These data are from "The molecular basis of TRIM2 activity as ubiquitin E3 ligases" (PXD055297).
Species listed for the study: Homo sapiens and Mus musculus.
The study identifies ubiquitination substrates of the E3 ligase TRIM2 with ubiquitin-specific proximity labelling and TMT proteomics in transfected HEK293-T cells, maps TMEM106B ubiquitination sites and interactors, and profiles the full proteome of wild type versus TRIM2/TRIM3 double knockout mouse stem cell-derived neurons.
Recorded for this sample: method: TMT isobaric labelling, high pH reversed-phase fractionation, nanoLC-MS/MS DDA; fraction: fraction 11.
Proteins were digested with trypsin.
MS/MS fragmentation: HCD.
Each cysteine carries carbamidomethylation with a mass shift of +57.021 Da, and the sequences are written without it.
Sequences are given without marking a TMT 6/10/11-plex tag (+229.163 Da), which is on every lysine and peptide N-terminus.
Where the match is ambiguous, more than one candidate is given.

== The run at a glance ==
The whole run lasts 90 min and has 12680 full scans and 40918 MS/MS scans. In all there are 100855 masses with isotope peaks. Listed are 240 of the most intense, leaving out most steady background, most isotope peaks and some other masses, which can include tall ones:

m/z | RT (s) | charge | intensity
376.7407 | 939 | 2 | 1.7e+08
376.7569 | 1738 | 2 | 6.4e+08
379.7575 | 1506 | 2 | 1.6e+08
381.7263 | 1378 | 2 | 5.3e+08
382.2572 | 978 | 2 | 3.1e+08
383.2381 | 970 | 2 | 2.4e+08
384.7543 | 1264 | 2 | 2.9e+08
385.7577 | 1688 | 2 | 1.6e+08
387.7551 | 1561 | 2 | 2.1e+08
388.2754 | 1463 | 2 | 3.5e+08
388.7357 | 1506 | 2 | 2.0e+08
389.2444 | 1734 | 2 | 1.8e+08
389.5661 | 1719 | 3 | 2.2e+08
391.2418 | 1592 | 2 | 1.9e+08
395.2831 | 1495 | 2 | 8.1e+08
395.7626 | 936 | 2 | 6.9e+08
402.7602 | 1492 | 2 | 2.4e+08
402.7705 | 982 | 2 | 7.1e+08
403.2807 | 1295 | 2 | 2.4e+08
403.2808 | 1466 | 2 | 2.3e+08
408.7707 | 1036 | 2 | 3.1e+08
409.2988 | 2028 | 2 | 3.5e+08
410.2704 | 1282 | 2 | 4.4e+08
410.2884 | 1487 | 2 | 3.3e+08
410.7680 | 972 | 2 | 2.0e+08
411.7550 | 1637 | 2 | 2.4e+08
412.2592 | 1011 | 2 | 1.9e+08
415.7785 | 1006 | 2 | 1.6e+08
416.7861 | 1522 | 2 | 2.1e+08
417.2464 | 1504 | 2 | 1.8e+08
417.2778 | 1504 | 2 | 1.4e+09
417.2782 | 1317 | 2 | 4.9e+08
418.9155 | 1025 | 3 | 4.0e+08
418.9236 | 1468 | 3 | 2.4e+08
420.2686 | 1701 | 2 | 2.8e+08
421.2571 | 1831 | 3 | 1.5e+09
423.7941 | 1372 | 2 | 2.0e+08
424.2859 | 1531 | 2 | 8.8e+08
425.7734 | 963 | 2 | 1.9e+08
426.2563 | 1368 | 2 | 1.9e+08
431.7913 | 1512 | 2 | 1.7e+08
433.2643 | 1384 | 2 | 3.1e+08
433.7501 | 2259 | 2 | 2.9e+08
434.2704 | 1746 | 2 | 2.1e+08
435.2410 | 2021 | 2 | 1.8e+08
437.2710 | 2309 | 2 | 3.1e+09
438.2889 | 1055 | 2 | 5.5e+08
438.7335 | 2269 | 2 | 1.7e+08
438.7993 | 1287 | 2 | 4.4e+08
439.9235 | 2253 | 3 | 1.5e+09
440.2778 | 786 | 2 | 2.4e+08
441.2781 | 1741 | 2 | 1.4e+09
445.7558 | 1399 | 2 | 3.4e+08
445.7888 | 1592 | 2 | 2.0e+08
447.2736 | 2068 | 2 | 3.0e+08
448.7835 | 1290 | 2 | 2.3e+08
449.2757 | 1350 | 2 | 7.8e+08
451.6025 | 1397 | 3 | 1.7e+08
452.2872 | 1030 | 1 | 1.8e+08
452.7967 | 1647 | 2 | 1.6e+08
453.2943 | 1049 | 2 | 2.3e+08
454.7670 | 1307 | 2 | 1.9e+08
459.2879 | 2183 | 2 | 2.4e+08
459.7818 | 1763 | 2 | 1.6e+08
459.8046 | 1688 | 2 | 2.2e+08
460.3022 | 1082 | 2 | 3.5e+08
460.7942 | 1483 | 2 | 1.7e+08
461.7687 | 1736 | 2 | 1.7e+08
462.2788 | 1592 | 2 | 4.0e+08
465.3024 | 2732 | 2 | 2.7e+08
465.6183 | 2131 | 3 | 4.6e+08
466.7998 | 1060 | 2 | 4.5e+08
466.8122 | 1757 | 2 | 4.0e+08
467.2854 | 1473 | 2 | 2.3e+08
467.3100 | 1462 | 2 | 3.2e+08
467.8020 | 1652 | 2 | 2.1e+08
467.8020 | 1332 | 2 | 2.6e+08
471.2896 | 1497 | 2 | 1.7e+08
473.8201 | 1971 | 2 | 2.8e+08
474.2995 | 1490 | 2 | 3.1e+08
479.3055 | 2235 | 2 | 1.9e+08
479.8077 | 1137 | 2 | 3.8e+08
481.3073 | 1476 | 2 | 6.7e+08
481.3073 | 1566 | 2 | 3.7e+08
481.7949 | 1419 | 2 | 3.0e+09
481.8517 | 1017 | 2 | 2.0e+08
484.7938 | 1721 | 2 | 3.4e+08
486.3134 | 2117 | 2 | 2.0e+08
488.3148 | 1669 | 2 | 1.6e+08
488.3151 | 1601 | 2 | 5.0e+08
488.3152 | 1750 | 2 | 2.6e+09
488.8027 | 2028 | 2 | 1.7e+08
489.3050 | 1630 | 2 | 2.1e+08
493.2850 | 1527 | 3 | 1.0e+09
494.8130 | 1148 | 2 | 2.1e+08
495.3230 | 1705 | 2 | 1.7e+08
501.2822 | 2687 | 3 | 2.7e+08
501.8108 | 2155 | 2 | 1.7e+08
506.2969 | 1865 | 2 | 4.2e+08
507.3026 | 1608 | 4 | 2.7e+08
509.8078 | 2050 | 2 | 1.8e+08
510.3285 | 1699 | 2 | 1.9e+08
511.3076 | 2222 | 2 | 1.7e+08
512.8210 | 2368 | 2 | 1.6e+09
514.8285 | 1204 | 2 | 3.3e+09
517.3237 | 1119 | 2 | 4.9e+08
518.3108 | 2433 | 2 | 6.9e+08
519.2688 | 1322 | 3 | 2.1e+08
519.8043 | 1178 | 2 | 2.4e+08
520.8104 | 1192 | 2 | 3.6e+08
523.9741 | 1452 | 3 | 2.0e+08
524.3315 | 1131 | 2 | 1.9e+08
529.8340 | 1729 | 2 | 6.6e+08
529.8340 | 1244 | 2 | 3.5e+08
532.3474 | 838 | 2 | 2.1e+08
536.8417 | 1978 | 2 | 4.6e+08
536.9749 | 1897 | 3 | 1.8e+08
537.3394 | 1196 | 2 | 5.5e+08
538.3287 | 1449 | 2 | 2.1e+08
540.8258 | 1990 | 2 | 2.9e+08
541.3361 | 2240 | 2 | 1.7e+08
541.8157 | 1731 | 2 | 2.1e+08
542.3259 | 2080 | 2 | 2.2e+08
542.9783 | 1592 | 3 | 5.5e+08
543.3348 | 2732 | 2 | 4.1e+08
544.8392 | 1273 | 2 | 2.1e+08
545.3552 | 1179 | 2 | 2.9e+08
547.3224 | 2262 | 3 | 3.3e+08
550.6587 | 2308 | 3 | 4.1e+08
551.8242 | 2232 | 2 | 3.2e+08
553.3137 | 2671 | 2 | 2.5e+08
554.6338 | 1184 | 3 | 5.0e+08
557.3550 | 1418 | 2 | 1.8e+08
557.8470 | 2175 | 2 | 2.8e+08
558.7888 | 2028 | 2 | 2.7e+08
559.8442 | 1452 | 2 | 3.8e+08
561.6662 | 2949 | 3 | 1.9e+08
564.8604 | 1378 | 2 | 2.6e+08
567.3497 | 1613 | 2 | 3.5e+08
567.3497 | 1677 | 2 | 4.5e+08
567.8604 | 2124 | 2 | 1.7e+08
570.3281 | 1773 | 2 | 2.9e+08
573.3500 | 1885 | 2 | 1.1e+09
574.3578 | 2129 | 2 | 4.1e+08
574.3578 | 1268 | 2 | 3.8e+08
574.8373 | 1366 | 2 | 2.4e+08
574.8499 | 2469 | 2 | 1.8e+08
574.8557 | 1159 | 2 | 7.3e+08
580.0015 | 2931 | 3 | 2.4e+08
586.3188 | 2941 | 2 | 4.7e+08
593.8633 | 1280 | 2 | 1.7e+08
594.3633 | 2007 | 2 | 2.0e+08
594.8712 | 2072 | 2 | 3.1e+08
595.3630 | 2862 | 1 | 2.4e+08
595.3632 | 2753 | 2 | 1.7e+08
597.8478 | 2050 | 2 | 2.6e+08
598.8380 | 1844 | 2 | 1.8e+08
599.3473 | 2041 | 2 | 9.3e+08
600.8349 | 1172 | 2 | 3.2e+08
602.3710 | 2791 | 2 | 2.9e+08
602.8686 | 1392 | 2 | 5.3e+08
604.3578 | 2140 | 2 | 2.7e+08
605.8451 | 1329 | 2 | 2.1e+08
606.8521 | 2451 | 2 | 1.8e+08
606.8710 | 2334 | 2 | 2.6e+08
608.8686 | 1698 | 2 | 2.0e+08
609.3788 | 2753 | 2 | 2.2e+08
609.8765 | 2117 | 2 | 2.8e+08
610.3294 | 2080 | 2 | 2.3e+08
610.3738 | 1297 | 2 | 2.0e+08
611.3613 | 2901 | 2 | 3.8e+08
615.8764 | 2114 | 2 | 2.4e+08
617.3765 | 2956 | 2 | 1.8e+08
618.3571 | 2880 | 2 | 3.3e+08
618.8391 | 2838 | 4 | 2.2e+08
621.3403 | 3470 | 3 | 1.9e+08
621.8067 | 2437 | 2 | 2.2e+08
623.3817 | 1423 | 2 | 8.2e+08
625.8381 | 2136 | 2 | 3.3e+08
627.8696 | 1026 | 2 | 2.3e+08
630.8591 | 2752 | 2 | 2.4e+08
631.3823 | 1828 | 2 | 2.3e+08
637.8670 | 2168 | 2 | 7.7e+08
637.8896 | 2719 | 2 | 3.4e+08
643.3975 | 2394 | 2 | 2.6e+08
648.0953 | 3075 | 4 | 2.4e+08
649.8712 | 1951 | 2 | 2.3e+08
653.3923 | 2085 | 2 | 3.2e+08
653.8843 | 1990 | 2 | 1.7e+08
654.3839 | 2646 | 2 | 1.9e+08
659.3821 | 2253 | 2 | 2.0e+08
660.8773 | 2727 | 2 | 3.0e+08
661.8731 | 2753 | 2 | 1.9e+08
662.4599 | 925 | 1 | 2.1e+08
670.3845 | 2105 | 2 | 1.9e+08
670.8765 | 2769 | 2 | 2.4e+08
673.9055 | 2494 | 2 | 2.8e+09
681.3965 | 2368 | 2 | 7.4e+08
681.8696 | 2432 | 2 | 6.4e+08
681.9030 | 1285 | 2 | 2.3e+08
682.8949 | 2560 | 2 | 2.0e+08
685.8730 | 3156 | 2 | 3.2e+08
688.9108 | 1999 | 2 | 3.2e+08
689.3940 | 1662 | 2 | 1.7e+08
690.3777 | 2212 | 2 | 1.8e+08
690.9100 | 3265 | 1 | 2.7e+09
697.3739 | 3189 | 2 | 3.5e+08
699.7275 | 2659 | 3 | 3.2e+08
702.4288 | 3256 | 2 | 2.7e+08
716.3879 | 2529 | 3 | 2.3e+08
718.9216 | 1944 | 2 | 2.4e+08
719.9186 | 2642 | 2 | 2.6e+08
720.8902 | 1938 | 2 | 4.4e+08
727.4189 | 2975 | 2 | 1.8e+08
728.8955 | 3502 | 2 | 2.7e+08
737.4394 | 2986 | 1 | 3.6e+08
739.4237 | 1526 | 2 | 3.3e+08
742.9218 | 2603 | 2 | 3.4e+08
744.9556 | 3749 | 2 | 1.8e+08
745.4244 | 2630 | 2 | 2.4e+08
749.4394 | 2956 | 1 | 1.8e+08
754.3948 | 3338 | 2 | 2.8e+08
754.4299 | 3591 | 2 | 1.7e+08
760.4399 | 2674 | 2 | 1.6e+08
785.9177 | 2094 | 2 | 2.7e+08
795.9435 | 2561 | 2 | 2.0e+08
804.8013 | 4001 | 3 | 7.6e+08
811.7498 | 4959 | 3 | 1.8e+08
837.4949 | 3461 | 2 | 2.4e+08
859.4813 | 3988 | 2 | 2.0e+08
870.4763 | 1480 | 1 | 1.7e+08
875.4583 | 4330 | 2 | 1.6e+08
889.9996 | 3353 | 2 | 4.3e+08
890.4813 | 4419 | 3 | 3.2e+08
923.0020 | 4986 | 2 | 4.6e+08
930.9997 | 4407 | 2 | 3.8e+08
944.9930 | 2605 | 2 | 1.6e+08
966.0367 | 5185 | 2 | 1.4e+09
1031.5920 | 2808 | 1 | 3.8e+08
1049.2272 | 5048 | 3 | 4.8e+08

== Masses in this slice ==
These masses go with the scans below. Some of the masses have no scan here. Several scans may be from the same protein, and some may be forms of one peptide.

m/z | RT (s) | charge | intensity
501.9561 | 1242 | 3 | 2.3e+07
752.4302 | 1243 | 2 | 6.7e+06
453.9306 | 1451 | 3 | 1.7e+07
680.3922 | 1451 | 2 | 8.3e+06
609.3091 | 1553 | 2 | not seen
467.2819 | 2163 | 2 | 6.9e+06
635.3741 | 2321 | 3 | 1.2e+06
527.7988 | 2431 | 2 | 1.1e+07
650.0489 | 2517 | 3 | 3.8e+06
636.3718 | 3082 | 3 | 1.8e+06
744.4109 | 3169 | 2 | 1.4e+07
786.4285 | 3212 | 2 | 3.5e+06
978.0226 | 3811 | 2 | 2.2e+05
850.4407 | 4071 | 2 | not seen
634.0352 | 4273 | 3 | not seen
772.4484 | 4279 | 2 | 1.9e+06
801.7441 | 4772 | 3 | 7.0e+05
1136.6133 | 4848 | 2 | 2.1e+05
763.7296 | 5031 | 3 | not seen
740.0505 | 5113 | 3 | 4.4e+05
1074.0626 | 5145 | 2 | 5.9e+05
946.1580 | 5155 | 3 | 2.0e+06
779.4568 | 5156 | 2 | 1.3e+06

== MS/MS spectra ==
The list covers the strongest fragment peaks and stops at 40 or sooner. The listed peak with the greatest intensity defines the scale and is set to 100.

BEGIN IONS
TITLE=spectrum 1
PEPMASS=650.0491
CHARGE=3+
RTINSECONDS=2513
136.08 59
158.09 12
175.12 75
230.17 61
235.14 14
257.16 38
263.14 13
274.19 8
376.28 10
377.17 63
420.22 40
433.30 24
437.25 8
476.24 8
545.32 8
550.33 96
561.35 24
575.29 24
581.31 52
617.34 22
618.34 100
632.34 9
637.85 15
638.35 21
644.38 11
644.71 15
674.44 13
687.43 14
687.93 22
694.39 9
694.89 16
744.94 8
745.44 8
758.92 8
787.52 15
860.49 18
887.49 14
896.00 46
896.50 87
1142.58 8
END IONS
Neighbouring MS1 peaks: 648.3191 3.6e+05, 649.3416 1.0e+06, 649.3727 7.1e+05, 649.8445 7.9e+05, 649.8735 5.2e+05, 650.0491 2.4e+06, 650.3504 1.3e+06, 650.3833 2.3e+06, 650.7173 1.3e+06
Putative IDs: {"TEDNKDLIQGK": "high, 99%"}
From: Protein disulfide-isomerase A3 (Pdia3, P27773)
Peak labels: 230.17 tag ion | 376.28 y1 | 433.30 y2 | 561.35 y3 | 575.29 b3 | 581.31 b6++ | 637.85 b7++ | 638.35 b7++ iso1 | 644.38 precursor-NH3+++ | 644.71 precursor-NH3+++ iso1 | 674.44 y4 | 687.43 y8++ | 687.93 y8++ iso1 | 694.39 b8++ | 744.94 y9++ | 745.44 y9++ iso1 | 787.52 y5

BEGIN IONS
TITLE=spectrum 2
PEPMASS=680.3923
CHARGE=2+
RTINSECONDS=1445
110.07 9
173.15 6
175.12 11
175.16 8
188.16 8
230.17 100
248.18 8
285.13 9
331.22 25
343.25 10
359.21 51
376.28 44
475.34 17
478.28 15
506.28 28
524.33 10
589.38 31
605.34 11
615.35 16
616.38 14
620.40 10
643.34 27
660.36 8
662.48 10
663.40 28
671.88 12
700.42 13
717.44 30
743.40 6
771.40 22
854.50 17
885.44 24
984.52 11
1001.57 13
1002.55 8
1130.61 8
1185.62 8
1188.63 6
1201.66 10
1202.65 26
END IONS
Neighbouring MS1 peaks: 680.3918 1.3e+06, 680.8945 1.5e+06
Putative IDs: {"EFHQNVK": "high, 99%"}
From: Cysteine and histidine-rich domain-containing protein 1 (Chordc1, Q9D1P4)
Peak labels: 110.07 imm(H) | 230.17 tag ion | 285.13 internal FH | 331.22 a1 | 359.21 b1 | 376.28 y1 | 475.34 y2 | 478.28 a2 | 506.28 b2 | 589.38 y3 | 615.35 a3 | 643.34 b3 | 671.88 precursor-NH3++ | 700.42 y4-NH3 | 717.44 y4 | 743.40 a4 | 771.40 b4 | 854.50 y5 | 885.44 b5 | 984.52 b6 | 1001.57 y6

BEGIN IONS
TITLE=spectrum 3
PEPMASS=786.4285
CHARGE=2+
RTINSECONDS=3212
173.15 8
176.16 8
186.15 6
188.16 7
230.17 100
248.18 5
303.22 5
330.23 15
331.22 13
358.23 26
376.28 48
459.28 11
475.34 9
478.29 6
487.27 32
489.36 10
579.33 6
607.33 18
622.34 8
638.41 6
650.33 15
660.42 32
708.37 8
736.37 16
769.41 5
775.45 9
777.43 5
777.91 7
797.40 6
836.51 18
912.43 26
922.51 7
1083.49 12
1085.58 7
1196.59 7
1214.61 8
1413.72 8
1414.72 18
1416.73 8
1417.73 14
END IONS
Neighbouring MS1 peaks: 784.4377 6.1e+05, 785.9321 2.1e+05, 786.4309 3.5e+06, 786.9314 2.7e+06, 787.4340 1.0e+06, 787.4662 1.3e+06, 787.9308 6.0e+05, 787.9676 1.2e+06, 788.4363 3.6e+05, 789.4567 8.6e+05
Putative IDs: {"QEYFDGNLK": "high, 99%"}
From: Protein disulfide-isomerase A3 (Pdia3, P27773)
Peak labels: 230.17 tag ion | 330.23 a1 | 358.23 b1 | 376.28 y1 | 459.28 a2 | 487.27 b2 | 489.36 y2 | 622.34 a3 | 650.33 b3 | 660.42 y4 | 769.41 a4 | 775.45 y5 | 777.43 precursor-H2O++ | 777.91 precursor-NH3++ | 797.40 b4 | 912.43 b5 | 922.51 y6 | 1083.49 b7 | 1085.58 y7 | 1214.61 y8

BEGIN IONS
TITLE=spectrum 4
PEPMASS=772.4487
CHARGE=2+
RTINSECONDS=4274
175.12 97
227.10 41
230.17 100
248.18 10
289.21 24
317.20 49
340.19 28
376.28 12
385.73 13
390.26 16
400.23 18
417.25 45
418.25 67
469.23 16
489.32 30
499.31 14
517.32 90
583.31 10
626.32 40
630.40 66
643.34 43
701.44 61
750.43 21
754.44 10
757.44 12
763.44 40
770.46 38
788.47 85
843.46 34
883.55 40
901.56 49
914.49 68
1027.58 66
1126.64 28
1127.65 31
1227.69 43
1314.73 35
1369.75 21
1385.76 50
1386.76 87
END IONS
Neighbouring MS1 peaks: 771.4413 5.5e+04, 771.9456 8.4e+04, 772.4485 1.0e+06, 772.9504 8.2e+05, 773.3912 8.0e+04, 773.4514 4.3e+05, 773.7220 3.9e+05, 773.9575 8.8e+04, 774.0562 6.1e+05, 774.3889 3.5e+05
Putative IDs: {"STVIASLPELER": "high, 99%"}
From: Transmembrane protein 131 (Tmem131, O70472)
Peak labels: 175.12 y1 | 227.10 internal PE | 230.17 tag ion | 289.21 a1 | 317.20 b1 | 340.19 internal LPE | 390.26 a2 | 417.25 y3 | 418.25 b2 | 469.23 internal PELE | 489.32 a3 | 499.31 b3-H2O | 517.32 b3 | 626.32 y5-NH3 | 630.40 b4 | 643.34 y5 | 701.44 b5 | 763.44 precursor-H2O++ | 770.46 b6-H2O | 788.47 b6 | 843.46 y7 | 883.55 b7-H2O | 901.56 b7 | 914.49 y8 | 1027.58 y9 | 1126.64 y10 | 1127.65 b9 | 1227.69 y11

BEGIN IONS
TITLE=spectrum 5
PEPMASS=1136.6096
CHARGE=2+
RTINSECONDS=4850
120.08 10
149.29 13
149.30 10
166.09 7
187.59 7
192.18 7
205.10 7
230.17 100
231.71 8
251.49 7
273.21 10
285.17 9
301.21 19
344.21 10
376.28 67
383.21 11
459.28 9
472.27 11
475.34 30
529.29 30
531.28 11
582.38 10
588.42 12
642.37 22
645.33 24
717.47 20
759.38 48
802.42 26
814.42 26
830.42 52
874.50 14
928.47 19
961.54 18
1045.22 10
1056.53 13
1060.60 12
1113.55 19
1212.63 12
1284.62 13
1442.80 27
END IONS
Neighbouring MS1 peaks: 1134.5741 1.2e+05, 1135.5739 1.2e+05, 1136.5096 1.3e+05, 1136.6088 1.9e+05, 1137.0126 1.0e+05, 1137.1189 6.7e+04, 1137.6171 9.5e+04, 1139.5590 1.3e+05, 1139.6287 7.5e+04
Putative IDs: {"AGTGENAPWVVEDELVK": "high, 99%"}
From: Tyrosine-protein kinase BAZ1B (Baz1b, Q9Z277)
Peak labels: 230.17 tag ion | 273.21 a1 | 301.21 b1 | 376.28 y1 | 383.21 internal PWV | 459.28 b3 | 475.34 y2 | 588.42 y3 | 645.33 b5 | 717.47 y4 | 759.38 b6 | 802.42 a7 | 830.42 b7 | 961.54 y6 | 1060.60 y7 | 1113.55 b9 | 1212.63 b10 | 1442.80 y10

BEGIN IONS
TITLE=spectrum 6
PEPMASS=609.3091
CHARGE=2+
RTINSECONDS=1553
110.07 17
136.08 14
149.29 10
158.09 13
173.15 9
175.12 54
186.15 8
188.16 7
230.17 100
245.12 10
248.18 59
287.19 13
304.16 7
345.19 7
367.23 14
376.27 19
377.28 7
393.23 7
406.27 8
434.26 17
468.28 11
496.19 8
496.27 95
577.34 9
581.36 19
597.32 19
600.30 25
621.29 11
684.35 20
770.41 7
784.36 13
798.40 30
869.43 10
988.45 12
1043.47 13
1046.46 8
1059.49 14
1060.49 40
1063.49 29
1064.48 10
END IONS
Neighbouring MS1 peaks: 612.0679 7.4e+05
Putative IDs: {"GFYSNASSR": "high, 99%"}
From: Transmembrane protein 131 (Tmem131, O70472)
Peak labels: 136.08 imm(Y) | 158.09 y1-NH3 | 175.12 y1 | 230.17 tag ion | 245.12 y2-NH3 | 287.19 b1 | 406.27 a2 | 434.26 b2 | 597.32 b3 | 600.30 precursor-H2O++ | 621.29 y6 | 684.35 b4 | 784.36 y7 | 798.40 b5 | 869.43 b6

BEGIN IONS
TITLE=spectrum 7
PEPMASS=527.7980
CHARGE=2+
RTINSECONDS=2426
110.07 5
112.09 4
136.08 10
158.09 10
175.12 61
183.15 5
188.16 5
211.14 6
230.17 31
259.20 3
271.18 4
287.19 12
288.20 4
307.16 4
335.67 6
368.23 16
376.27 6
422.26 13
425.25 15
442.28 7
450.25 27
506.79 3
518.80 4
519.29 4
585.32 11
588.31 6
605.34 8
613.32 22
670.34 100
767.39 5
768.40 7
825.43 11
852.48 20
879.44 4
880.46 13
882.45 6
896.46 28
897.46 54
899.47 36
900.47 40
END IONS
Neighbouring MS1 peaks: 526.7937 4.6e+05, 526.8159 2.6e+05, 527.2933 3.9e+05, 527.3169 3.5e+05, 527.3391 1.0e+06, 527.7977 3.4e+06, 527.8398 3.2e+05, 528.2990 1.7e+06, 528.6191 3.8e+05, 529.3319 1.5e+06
Putative IDs: {"GYYGPLR": "high, 99%"}
From: Serine/arginine-rich splicing factor 3 (Srsf3, P84104)
Peak labels: 112.09 imm(R-NH3) | 136.08 imm(Y) | 158.09 y1-NH3 | 175.12 y1 | 183.15 internal PL-CO | 211.14 internal PL | 230.17 tag ion | 259.20 a1 | 271.18 y2-NH3 | 287.19 b1 | 288.20 y2 | 368.23 y3-NH3 | 422.26 a2 | 425.25 y4-NH3 | 442.28 y4 | 450.25 b2 | 518.80 precursor-H2O++ | 585.32 a3 | 588.31 y5-NH3 | 605.34 y5 | 613.32 b3 | 670.34 b4 | 767.39 b5 | 768.40 y6

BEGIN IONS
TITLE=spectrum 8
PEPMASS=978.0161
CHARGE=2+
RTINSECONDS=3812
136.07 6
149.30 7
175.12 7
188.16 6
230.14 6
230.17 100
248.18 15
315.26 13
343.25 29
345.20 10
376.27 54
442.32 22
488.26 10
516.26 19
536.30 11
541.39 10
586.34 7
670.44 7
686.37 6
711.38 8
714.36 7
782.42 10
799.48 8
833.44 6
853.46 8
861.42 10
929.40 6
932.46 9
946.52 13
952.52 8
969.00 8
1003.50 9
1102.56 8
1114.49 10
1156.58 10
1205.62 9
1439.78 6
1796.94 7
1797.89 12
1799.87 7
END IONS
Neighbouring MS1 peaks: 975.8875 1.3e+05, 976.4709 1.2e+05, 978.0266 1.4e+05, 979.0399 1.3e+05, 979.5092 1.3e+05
Putative IDs: {"N[Deamidated]GNPTFAAVAAGYDK": "high, 98%"}
From: Transmembrane protein 131 (Tmem131, O70472)
Peak labels: 136.07 imm(Y) | 230.17 tag ion | 345.20 b1 | 376.27 y1 | 488.26 a3 | 516.26 b3 | 711.38 y4 | 714.36 b5 | 782.42 y5 | 833.44 a6 | 853.46 y6 | 861.42 b6 | 932.46 b7 | 952.52 y7 | 969.00 precursor-H2O++ | 1003.50 b8 | 1102.56 b9 | 1156.58 b10-NH3 | 1439.78 y12

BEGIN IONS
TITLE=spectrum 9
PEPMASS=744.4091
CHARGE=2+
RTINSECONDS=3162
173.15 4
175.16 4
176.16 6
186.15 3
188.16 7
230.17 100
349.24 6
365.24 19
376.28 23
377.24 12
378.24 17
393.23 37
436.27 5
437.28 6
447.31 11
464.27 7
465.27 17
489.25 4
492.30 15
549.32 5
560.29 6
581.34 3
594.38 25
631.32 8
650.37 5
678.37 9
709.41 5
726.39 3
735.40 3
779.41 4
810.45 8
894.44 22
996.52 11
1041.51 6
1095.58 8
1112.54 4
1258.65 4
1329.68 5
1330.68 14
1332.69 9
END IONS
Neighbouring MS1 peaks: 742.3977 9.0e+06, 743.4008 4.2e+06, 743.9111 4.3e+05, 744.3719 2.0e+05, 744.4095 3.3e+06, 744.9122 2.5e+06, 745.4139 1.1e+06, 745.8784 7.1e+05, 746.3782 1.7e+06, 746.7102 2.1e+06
Putative IDs: {"YVGETDFAK": "high, 99%"}
From: CAP-Gly domain-containing linker protein 2 (Clip2, Q9Z0H8)
Peak labels: 230.17 tag ion | 365.24 a1 | 376.28 y1 | 393.23 b1 | 447.31 y2 | 492.30 b2 | 549.32 b3 | 594.38 y3 | 650.37 a4 | 678.37 b4 | 709.41 y4 | 735.40 precursor-H2O++ | 779.41 b5 | 810.45 y5 | 894.44 b6 | 996.52 y7 | 1041.51 b7 | 1095.58 y8 | 1112.54 b8

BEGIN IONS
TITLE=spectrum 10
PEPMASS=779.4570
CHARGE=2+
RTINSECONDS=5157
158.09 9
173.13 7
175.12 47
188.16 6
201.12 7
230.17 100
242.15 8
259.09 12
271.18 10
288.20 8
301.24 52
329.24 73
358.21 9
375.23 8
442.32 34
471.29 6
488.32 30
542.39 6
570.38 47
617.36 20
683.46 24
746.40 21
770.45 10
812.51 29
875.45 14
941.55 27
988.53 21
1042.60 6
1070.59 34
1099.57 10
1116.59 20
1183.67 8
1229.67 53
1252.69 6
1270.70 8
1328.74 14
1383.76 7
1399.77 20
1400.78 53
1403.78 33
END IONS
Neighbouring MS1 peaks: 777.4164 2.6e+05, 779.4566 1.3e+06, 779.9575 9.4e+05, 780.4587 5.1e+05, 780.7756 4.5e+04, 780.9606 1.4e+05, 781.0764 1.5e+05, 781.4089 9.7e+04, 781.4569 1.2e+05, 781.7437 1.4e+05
Putative IDs: {"VLQLEEELSLR": "high, 99%"}
From: CAP-Gly domain-containing linker protein 2 (Clip2, Q9Z0H8)
Peak labels: 158.09 y1-NH3 | 173.13 internal LS-CO | 175.12 y1 | 201.12 internal LS | 230.17 tag ion | 242.15 internal LQ | 259.09 internal EE | 271.18 y2-NH3 | 288.20 y2 | 301.24 a1 | 329.24 b1 | 358.21 y3-NH3 | 375.23 y3 | 442.32 b2 | 471.29 y4-NH3 | 488.32 y4 | 542.39 a3 | 570.38 b3 | 617.36 y5 | 683.46 b4 | 746.40 y6 | 770.45 precursor-H2O++ | 812.51 b5 | 875.45 y7 | 941.55 b6 | 988.53 y8 | 1042.60 a7 | 1070.59 b7 | 1099.57 y9-NH3 | 1116.59 y9 | 1183.67 b8 | 1229.67 y10 | 1252.69 b9-H2O | 1270.70 b9

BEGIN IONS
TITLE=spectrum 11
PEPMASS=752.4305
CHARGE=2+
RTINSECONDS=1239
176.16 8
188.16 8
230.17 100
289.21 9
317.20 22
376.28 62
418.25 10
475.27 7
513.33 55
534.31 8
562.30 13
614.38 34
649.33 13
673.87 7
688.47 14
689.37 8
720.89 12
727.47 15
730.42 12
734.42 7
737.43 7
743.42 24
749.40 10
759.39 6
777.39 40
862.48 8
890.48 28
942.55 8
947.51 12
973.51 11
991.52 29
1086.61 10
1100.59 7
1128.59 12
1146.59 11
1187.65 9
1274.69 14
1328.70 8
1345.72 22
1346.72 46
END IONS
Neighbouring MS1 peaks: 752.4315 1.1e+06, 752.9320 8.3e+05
Putative IDs: {"STGSSQLTHK": "high, 99%"}
From: Tyrosine-protein kinase BAZ1B (Baz1b, Q9Z277)
Peak labels: 230.17 tag ion | 289.21 a1 | 317.20 b1 | 376.28 y1 | 418.25 b2 | 475.27 b3 | 513.33 y2 | 534.31 a4 | 562.30 b4 | 614.38 y3 | 649.33 b5 | 727.47 y4 | 743.42 precursor-H2O++ | 749.40 a6 | 759.39 b6-H2O | 777.39 b6 | 862.48 a7 | 890.48 b7 | 942.55 y6 | 973.51 b8-H2O | 991.52 b8 | 1086.61 y8 | 1100.59 a9 | 1128.59 b9 | 1187.65 y9

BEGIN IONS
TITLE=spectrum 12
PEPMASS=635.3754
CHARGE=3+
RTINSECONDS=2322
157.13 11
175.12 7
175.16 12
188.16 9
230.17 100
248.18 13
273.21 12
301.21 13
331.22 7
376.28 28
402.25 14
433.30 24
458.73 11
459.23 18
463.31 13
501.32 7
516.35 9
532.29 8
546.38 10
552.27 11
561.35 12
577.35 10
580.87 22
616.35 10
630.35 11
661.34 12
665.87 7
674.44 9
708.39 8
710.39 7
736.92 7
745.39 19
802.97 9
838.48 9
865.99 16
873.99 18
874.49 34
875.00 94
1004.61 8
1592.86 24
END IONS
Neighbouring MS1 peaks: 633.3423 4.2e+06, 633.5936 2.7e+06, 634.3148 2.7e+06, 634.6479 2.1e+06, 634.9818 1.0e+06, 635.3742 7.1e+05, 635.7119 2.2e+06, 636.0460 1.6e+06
Putative IDs: {"ENGKEENVLGK": "fairly high, 90%"}
From: Tyrosine-protein kinase BAZ1B (Baz1b, Q9Z277)
Peak labels: 230.17 tag ion | 331.22 a1 | 376.28 y1 | 433.30 y2 | 546.38 y3
Looks chimeric with: ATVEDEKLQGK (3+, m/z 635.71): 402.25 b2 | 501.32 b3 | 561.35 y3 | 674.44 y4 | 745.39 b5

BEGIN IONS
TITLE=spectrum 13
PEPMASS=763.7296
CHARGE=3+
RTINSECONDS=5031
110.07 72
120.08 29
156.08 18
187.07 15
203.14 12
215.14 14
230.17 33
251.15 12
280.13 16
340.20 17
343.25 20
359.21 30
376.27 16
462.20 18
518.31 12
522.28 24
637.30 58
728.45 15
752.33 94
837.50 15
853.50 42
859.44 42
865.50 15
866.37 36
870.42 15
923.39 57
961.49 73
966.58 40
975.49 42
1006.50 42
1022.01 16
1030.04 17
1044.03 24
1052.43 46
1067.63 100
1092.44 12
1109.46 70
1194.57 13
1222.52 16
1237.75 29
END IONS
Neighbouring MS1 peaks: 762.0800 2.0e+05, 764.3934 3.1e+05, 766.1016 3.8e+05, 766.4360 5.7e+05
Putative IDs: {"EYDDNGEGITIFRPLHLA": "high, 99%"}
From: Protein disulfide-isomerase A3 (Pdia3, P27773)
Peak labels: 110.07 imm(H) | 120.08 imm(F) | 187.07 internal GE | 203.14 y2 | 215.14 internal IT | 230.17 tag ion | 251.15 internal LH | 340.20 y3 | 359.21 b1 | 518.31 internal TIFR | 522.28 b2 | 637.30 b3 | 752.33 b4 | 853.50 y7 | 866.37 b5 | 870.42 b13++ | 923.39 b6 | 966.58 y8 | 975.49 b15++ | 1044.03 b16++ | 1052.43 b7 | 1067.63 y9 | 1092.44 b8-NH3 | 1109.46 b8 | 1222.52 b9 | 1237.75 y11

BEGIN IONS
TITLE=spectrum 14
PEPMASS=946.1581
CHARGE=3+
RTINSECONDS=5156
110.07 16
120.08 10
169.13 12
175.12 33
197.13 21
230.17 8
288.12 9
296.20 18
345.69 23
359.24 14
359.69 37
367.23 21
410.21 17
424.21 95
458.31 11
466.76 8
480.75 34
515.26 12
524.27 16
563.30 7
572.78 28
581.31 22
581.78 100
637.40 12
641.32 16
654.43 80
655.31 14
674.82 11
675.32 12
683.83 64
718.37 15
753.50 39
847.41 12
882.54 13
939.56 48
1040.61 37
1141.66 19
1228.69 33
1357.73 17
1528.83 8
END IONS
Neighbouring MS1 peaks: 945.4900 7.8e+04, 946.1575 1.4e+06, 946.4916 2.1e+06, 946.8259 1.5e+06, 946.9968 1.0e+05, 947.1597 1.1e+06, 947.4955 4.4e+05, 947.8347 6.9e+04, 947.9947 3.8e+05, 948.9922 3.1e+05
Putative IDs: unassigned

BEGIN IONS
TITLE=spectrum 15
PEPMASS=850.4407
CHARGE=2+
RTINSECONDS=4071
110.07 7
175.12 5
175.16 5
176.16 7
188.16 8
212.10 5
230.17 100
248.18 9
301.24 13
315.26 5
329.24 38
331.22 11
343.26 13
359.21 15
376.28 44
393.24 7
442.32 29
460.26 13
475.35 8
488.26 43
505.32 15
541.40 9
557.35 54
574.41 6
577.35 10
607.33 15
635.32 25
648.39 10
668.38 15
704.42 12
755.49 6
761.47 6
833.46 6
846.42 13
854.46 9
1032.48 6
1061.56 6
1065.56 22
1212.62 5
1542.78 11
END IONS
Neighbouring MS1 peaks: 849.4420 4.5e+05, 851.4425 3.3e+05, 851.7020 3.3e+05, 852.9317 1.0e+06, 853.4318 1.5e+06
Putative IDs: {"EEFPNWYEK": "high, 99%"}
From: Tyrosine-protein kinase BAZ1B (Baz1b, Q9Z277)
Peak labels: 230.17 tag ion | 331.22 a1 | 359.21 b1 | 376.28 y1 | 460.26 a2 | 488.26 b2 | 505.32 y2 | 607.33 a3 | 635.32 b3 | 668.38 y3 | 846.42 b5 | 854.46 y4 | 1065.56 y6 | 1212.62 y7

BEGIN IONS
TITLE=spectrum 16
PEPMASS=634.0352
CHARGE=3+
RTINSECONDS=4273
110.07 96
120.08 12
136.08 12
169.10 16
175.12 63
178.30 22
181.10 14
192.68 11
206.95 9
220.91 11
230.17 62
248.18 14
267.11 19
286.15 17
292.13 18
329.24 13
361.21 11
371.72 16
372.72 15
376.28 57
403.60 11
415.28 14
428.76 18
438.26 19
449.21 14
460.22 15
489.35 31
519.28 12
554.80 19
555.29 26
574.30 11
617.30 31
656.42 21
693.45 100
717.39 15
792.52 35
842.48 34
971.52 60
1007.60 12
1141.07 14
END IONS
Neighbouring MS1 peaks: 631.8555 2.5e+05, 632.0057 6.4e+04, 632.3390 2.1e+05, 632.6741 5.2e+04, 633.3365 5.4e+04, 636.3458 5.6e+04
Putative IDs: {"VLVDGEEHVGFLK": "fairly high, 95%"}
From: Endoplasmic reticulum membrane protein complex subunit 7 (Emc7, Q9EP72)
Peak labels: 110.07 imm(H) | 120.08 imm(F) | 230.17 tag ion | 267.11 internal EH | 329.24 b1 | 376.28 y1 | 489.35 y2 | 554.80 b8++ | 555.29 b8++ iso1 | 656.42 b4 | 693.45 y4 | 792.52 y5 | 842.48 b6 | 971.52 b7

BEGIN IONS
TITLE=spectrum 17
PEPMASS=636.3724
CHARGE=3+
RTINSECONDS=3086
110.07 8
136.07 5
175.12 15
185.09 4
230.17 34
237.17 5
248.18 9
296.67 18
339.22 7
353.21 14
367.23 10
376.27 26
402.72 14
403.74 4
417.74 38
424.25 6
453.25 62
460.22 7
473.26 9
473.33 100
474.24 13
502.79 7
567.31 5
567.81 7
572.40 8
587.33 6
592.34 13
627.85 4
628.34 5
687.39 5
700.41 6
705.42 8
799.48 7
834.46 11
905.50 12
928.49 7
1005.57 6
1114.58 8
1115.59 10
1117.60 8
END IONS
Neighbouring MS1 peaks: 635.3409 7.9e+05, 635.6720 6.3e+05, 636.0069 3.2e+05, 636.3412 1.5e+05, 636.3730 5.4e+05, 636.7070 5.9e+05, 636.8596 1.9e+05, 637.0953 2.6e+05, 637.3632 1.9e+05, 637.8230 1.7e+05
Putative IDs: {"HGPALEAVETTVPK": "high, 99%"}
From: Tyrosine-protein kinase BAZ1B (Baz1b, Q9Z277)
Peak labels: 110.07 imm(H) | 230.17 tag ion | 237.17 y2++ | 296.67 b4++ | 353.21 b5++ | 367.23 b1 | 376.27 y1 | 417.74 b6++ | 424.25 b2 | 453.25 b7++ | 473.33 y2 | 502.79 b8++ | 567.31 b9++ | 572.40 y3 | 592.34 b4 | 705.42 b5 | 834.46 b6 | 905.50 b7 | 1115.59 b9-H2O

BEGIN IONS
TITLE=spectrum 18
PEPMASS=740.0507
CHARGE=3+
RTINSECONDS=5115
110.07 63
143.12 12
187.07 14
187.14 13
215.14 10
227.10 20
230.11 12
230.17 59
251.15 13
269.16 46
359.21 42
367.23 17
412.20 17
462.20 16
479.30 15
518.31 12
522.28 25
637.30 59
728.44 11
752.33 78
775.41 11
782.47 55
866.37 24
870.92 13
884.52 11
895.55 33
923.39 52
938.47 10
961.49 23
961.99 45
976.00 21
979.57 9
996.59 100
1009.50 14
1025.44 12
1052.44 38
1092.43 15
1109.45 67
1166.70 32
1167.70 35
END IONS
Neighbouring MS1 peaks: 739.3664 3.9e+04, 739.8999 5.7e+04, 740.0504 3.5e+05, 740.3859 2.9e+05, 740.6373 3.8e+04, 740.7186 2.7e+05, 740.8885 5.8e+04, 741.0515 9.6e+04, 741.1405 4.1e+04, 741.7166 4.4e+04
Relative to scan 13, this peptide measures about 71.04 Da lighter. Shared peaks include scan 13's b1, b2, b3, b4, b5, b6, b7 and b8. Shifted by that mass: that scan's y3 to 269.16 (y2 here), y7 to 782.47 (y6 here), y8 to 895.55 (y7 here), y9 to 996.59 (y8 here), y11 to 1166.70 (y10 here).
Putative IDs: {"EYDDNGEGITIFRPLHL": "high, 99%"}
From: Protein disulfide-isomerase A3 (Pdia3, P27773)
Peak labels: 110.07 imm(H) | 187.07 internal GE | 187.14 internal IT-CO | 215.14 internal IT | 230.17 tag ion | 251.15 y2-H2O | 269.16 y2 | 359.21 b1 | 479.30 y4 | 518.31 internal TIFR | 522.28 b2 | 637.30 b3 | 752.33 b4 | 782.47 y6 | 866.37 b5 | 895.55 y7 | 923.39 b6 | 979.57 y8-NH3 | 996.59 y8 | 1052.44 b7 | 1092.43 b8-NH3 | 1109.45 b8 | 1166.70 y10 | 1167.70 y10 iso1

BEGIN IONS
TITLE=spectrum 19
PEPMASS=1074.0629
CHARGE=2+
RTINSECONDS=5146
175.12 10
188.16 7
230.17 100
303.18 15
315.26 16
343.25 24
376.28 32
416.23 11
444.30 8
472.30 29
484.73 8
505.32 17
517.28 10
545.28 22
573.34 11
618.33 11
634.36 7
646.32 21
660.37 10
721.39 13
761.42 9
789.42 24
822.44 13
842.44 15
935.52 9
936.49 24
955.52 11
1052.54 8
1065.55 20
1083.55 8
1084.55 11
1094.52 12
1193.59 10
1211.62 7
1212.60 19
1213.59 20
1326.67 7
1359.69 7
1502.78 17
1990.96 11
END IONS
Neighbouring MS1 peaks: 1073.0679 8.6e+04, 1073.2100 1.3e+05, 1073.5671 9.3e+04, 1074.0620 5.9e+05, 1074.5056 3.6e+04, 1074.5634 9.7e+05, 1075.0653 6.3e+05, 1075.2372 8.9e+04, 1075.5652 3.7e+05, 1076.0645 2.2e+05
Putative IDs: {"LETSEFFELTSEEK": "high, 99%"}
From: Tyrosine-protein kinase BAZ1B (Baz1b, Q9Z277)
Peak labels: 230.17 tag ion | 315.26 a1 | 343.25 b1 | 376.28 y1 | 444.30 a2 | 472.30 b2 | 505.32 y2 | 573.34 b3 | 634.36 y3 | 660.37 b4 | 721.39 y4 | 761.42 a5 | 789.42 b5 | 822.44 y5 | 935.52 y6 | 936.49 b6 | 1065.55 precursor-NH3++ | 1083.55 b7 | 1084.55 b7 iso1 | 1211.62 y8 | 1212.60 b8

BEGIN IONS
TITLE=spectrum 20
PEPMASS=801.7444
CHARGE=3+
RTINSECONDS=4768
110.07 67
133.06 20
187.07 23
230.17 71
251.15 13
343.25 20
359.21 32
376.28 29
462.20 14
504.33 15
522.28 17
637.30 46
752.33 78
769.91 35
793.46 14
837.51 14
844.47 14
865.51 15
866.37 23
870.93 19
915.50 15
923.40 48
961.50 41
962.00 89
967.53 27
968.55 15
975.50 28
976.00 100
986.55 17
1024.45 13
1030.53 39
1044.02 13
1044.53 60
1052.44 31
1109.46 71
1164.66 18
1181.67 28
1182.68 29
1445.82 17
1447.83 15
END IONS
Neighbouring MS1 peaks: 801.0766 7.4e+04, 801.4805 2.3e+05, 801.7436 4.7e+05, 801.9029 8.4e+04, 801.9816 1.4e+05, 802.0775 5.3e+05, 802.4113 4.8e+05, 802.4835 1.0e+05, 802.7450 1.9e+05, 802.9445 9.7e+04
Relative to scan 13, the neutral mass is about 114.04 Da heavier. Recurring here: scan 13's b3, b4, b5, b6, b7, b8, b15++ and b16++. Moved by the same mass: that scan's y9 to 1181.67 (y10 here).
Putative IDs: {"EYDDNGEGITIFRPLHLAN": "high, 99%"}
From: Protein disulfide-isomerase A3 (Pdia3, P27773)
Peak labels: 110.07 imm(H) | 133.06 y1 | 187.07 y2-NH3 | 230.17 tag ion | 251.15 internal LH | 359.21 b1 | 522.28 b2 | 637.30 b3 | 752.33 b4 | 866.37 b5 | 923.40 b6 | 975.50 b15++ | 1024.45 a7 | 1044.02 b16++ | 1052.44 b7 | 1109.46 b8 | 1164.66 y10-NH3 | 1181.67 y10 | 1182.68 y10 iso1

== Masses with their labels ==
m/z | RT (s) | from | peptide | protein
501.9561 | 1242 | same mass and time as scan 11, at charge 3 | STGSSQLTHK | Baz1b
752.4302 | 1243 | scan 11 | STGSSQLTHK | Baz1b
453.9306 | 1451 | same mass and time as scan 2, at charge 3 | EFHQNVK | Chordc1
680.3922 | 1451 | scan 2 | EFHQNVK | Chordc1
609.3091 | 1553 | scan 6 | GFYSNASSR | Tmem131
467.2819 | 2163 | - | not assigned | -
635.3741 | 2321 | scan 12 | ENGKEENVLGK | Baz1b
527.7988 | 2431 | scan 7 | GYYGPLR | Srsf3
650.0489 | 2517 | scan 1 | TEDNKDLIQGK | Pdia3
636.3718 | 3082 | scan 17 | HGPALEAVETTVPK | Baz1b
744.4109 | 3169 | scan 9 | YVGETDFAK | Clip2
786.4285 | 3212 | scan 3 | QEYFDGNLK | Pdia3
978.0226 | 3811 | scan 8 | N[Deamidated]GNPTFAAVAAGYDK | Tmem131
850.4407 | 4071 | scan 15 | EEFPNWYEK | Baz1b
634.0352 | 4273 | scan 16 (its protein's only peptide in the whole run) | VLVDGEEHVGFLK | Emc7 (rests on one peptide)
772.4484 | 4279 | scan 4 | STVIASLPELER | Tmem131
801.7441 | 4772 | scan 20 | EYDDNGEGITIFRPLHLAN | Pdia3
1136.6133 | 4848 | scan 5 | AGTGENAPWVVEDELVK | Baz1b
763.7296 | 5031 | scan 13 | EYDDNGEGITIFRPLHLA | Pdia3
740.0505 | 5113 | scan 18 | EYDDNGEGITIFRPLHL | Pdia3
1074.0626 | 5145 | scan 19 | LETSEFFELTSEEK | Baz1b
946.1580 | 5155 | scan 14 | not assigned | -
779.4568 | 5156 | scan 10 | VLQLEEELSLR | Clip2

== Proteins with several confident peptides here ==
- Scans 1, 3, 13, 18 and 20: 5 peptides of Protein disulfide-isomerase A3 (Pdia3, P27773). These scans cover residues 195-213, 248-258 and 354-362 of its 505 residues.
- Scans 4, 6 and 8: 3 peptides of Transmembrane protein 131 (Tmem131, O70472). These scans cover residues 600-611, 1193-1201 and 1650-1664 of its 1877 residues.
- Scans 5, 11, 12, 15, 17 and 19: 6 peptides of Tyrosine-protein kinase BAZ1B (Baz1b, Q9Z277). These scans cover residues 54-63, 78-86, 264-280, 733-746, 808-818 and 972-985 of its 1479 residues.
- Scans 9 and 10: 2 peptides of CAP-Gly domain-containing linker protein 2 (Clip2, Q9Z0H8). These scans cover residues 238-246 and 506-516 of its 1047 residues.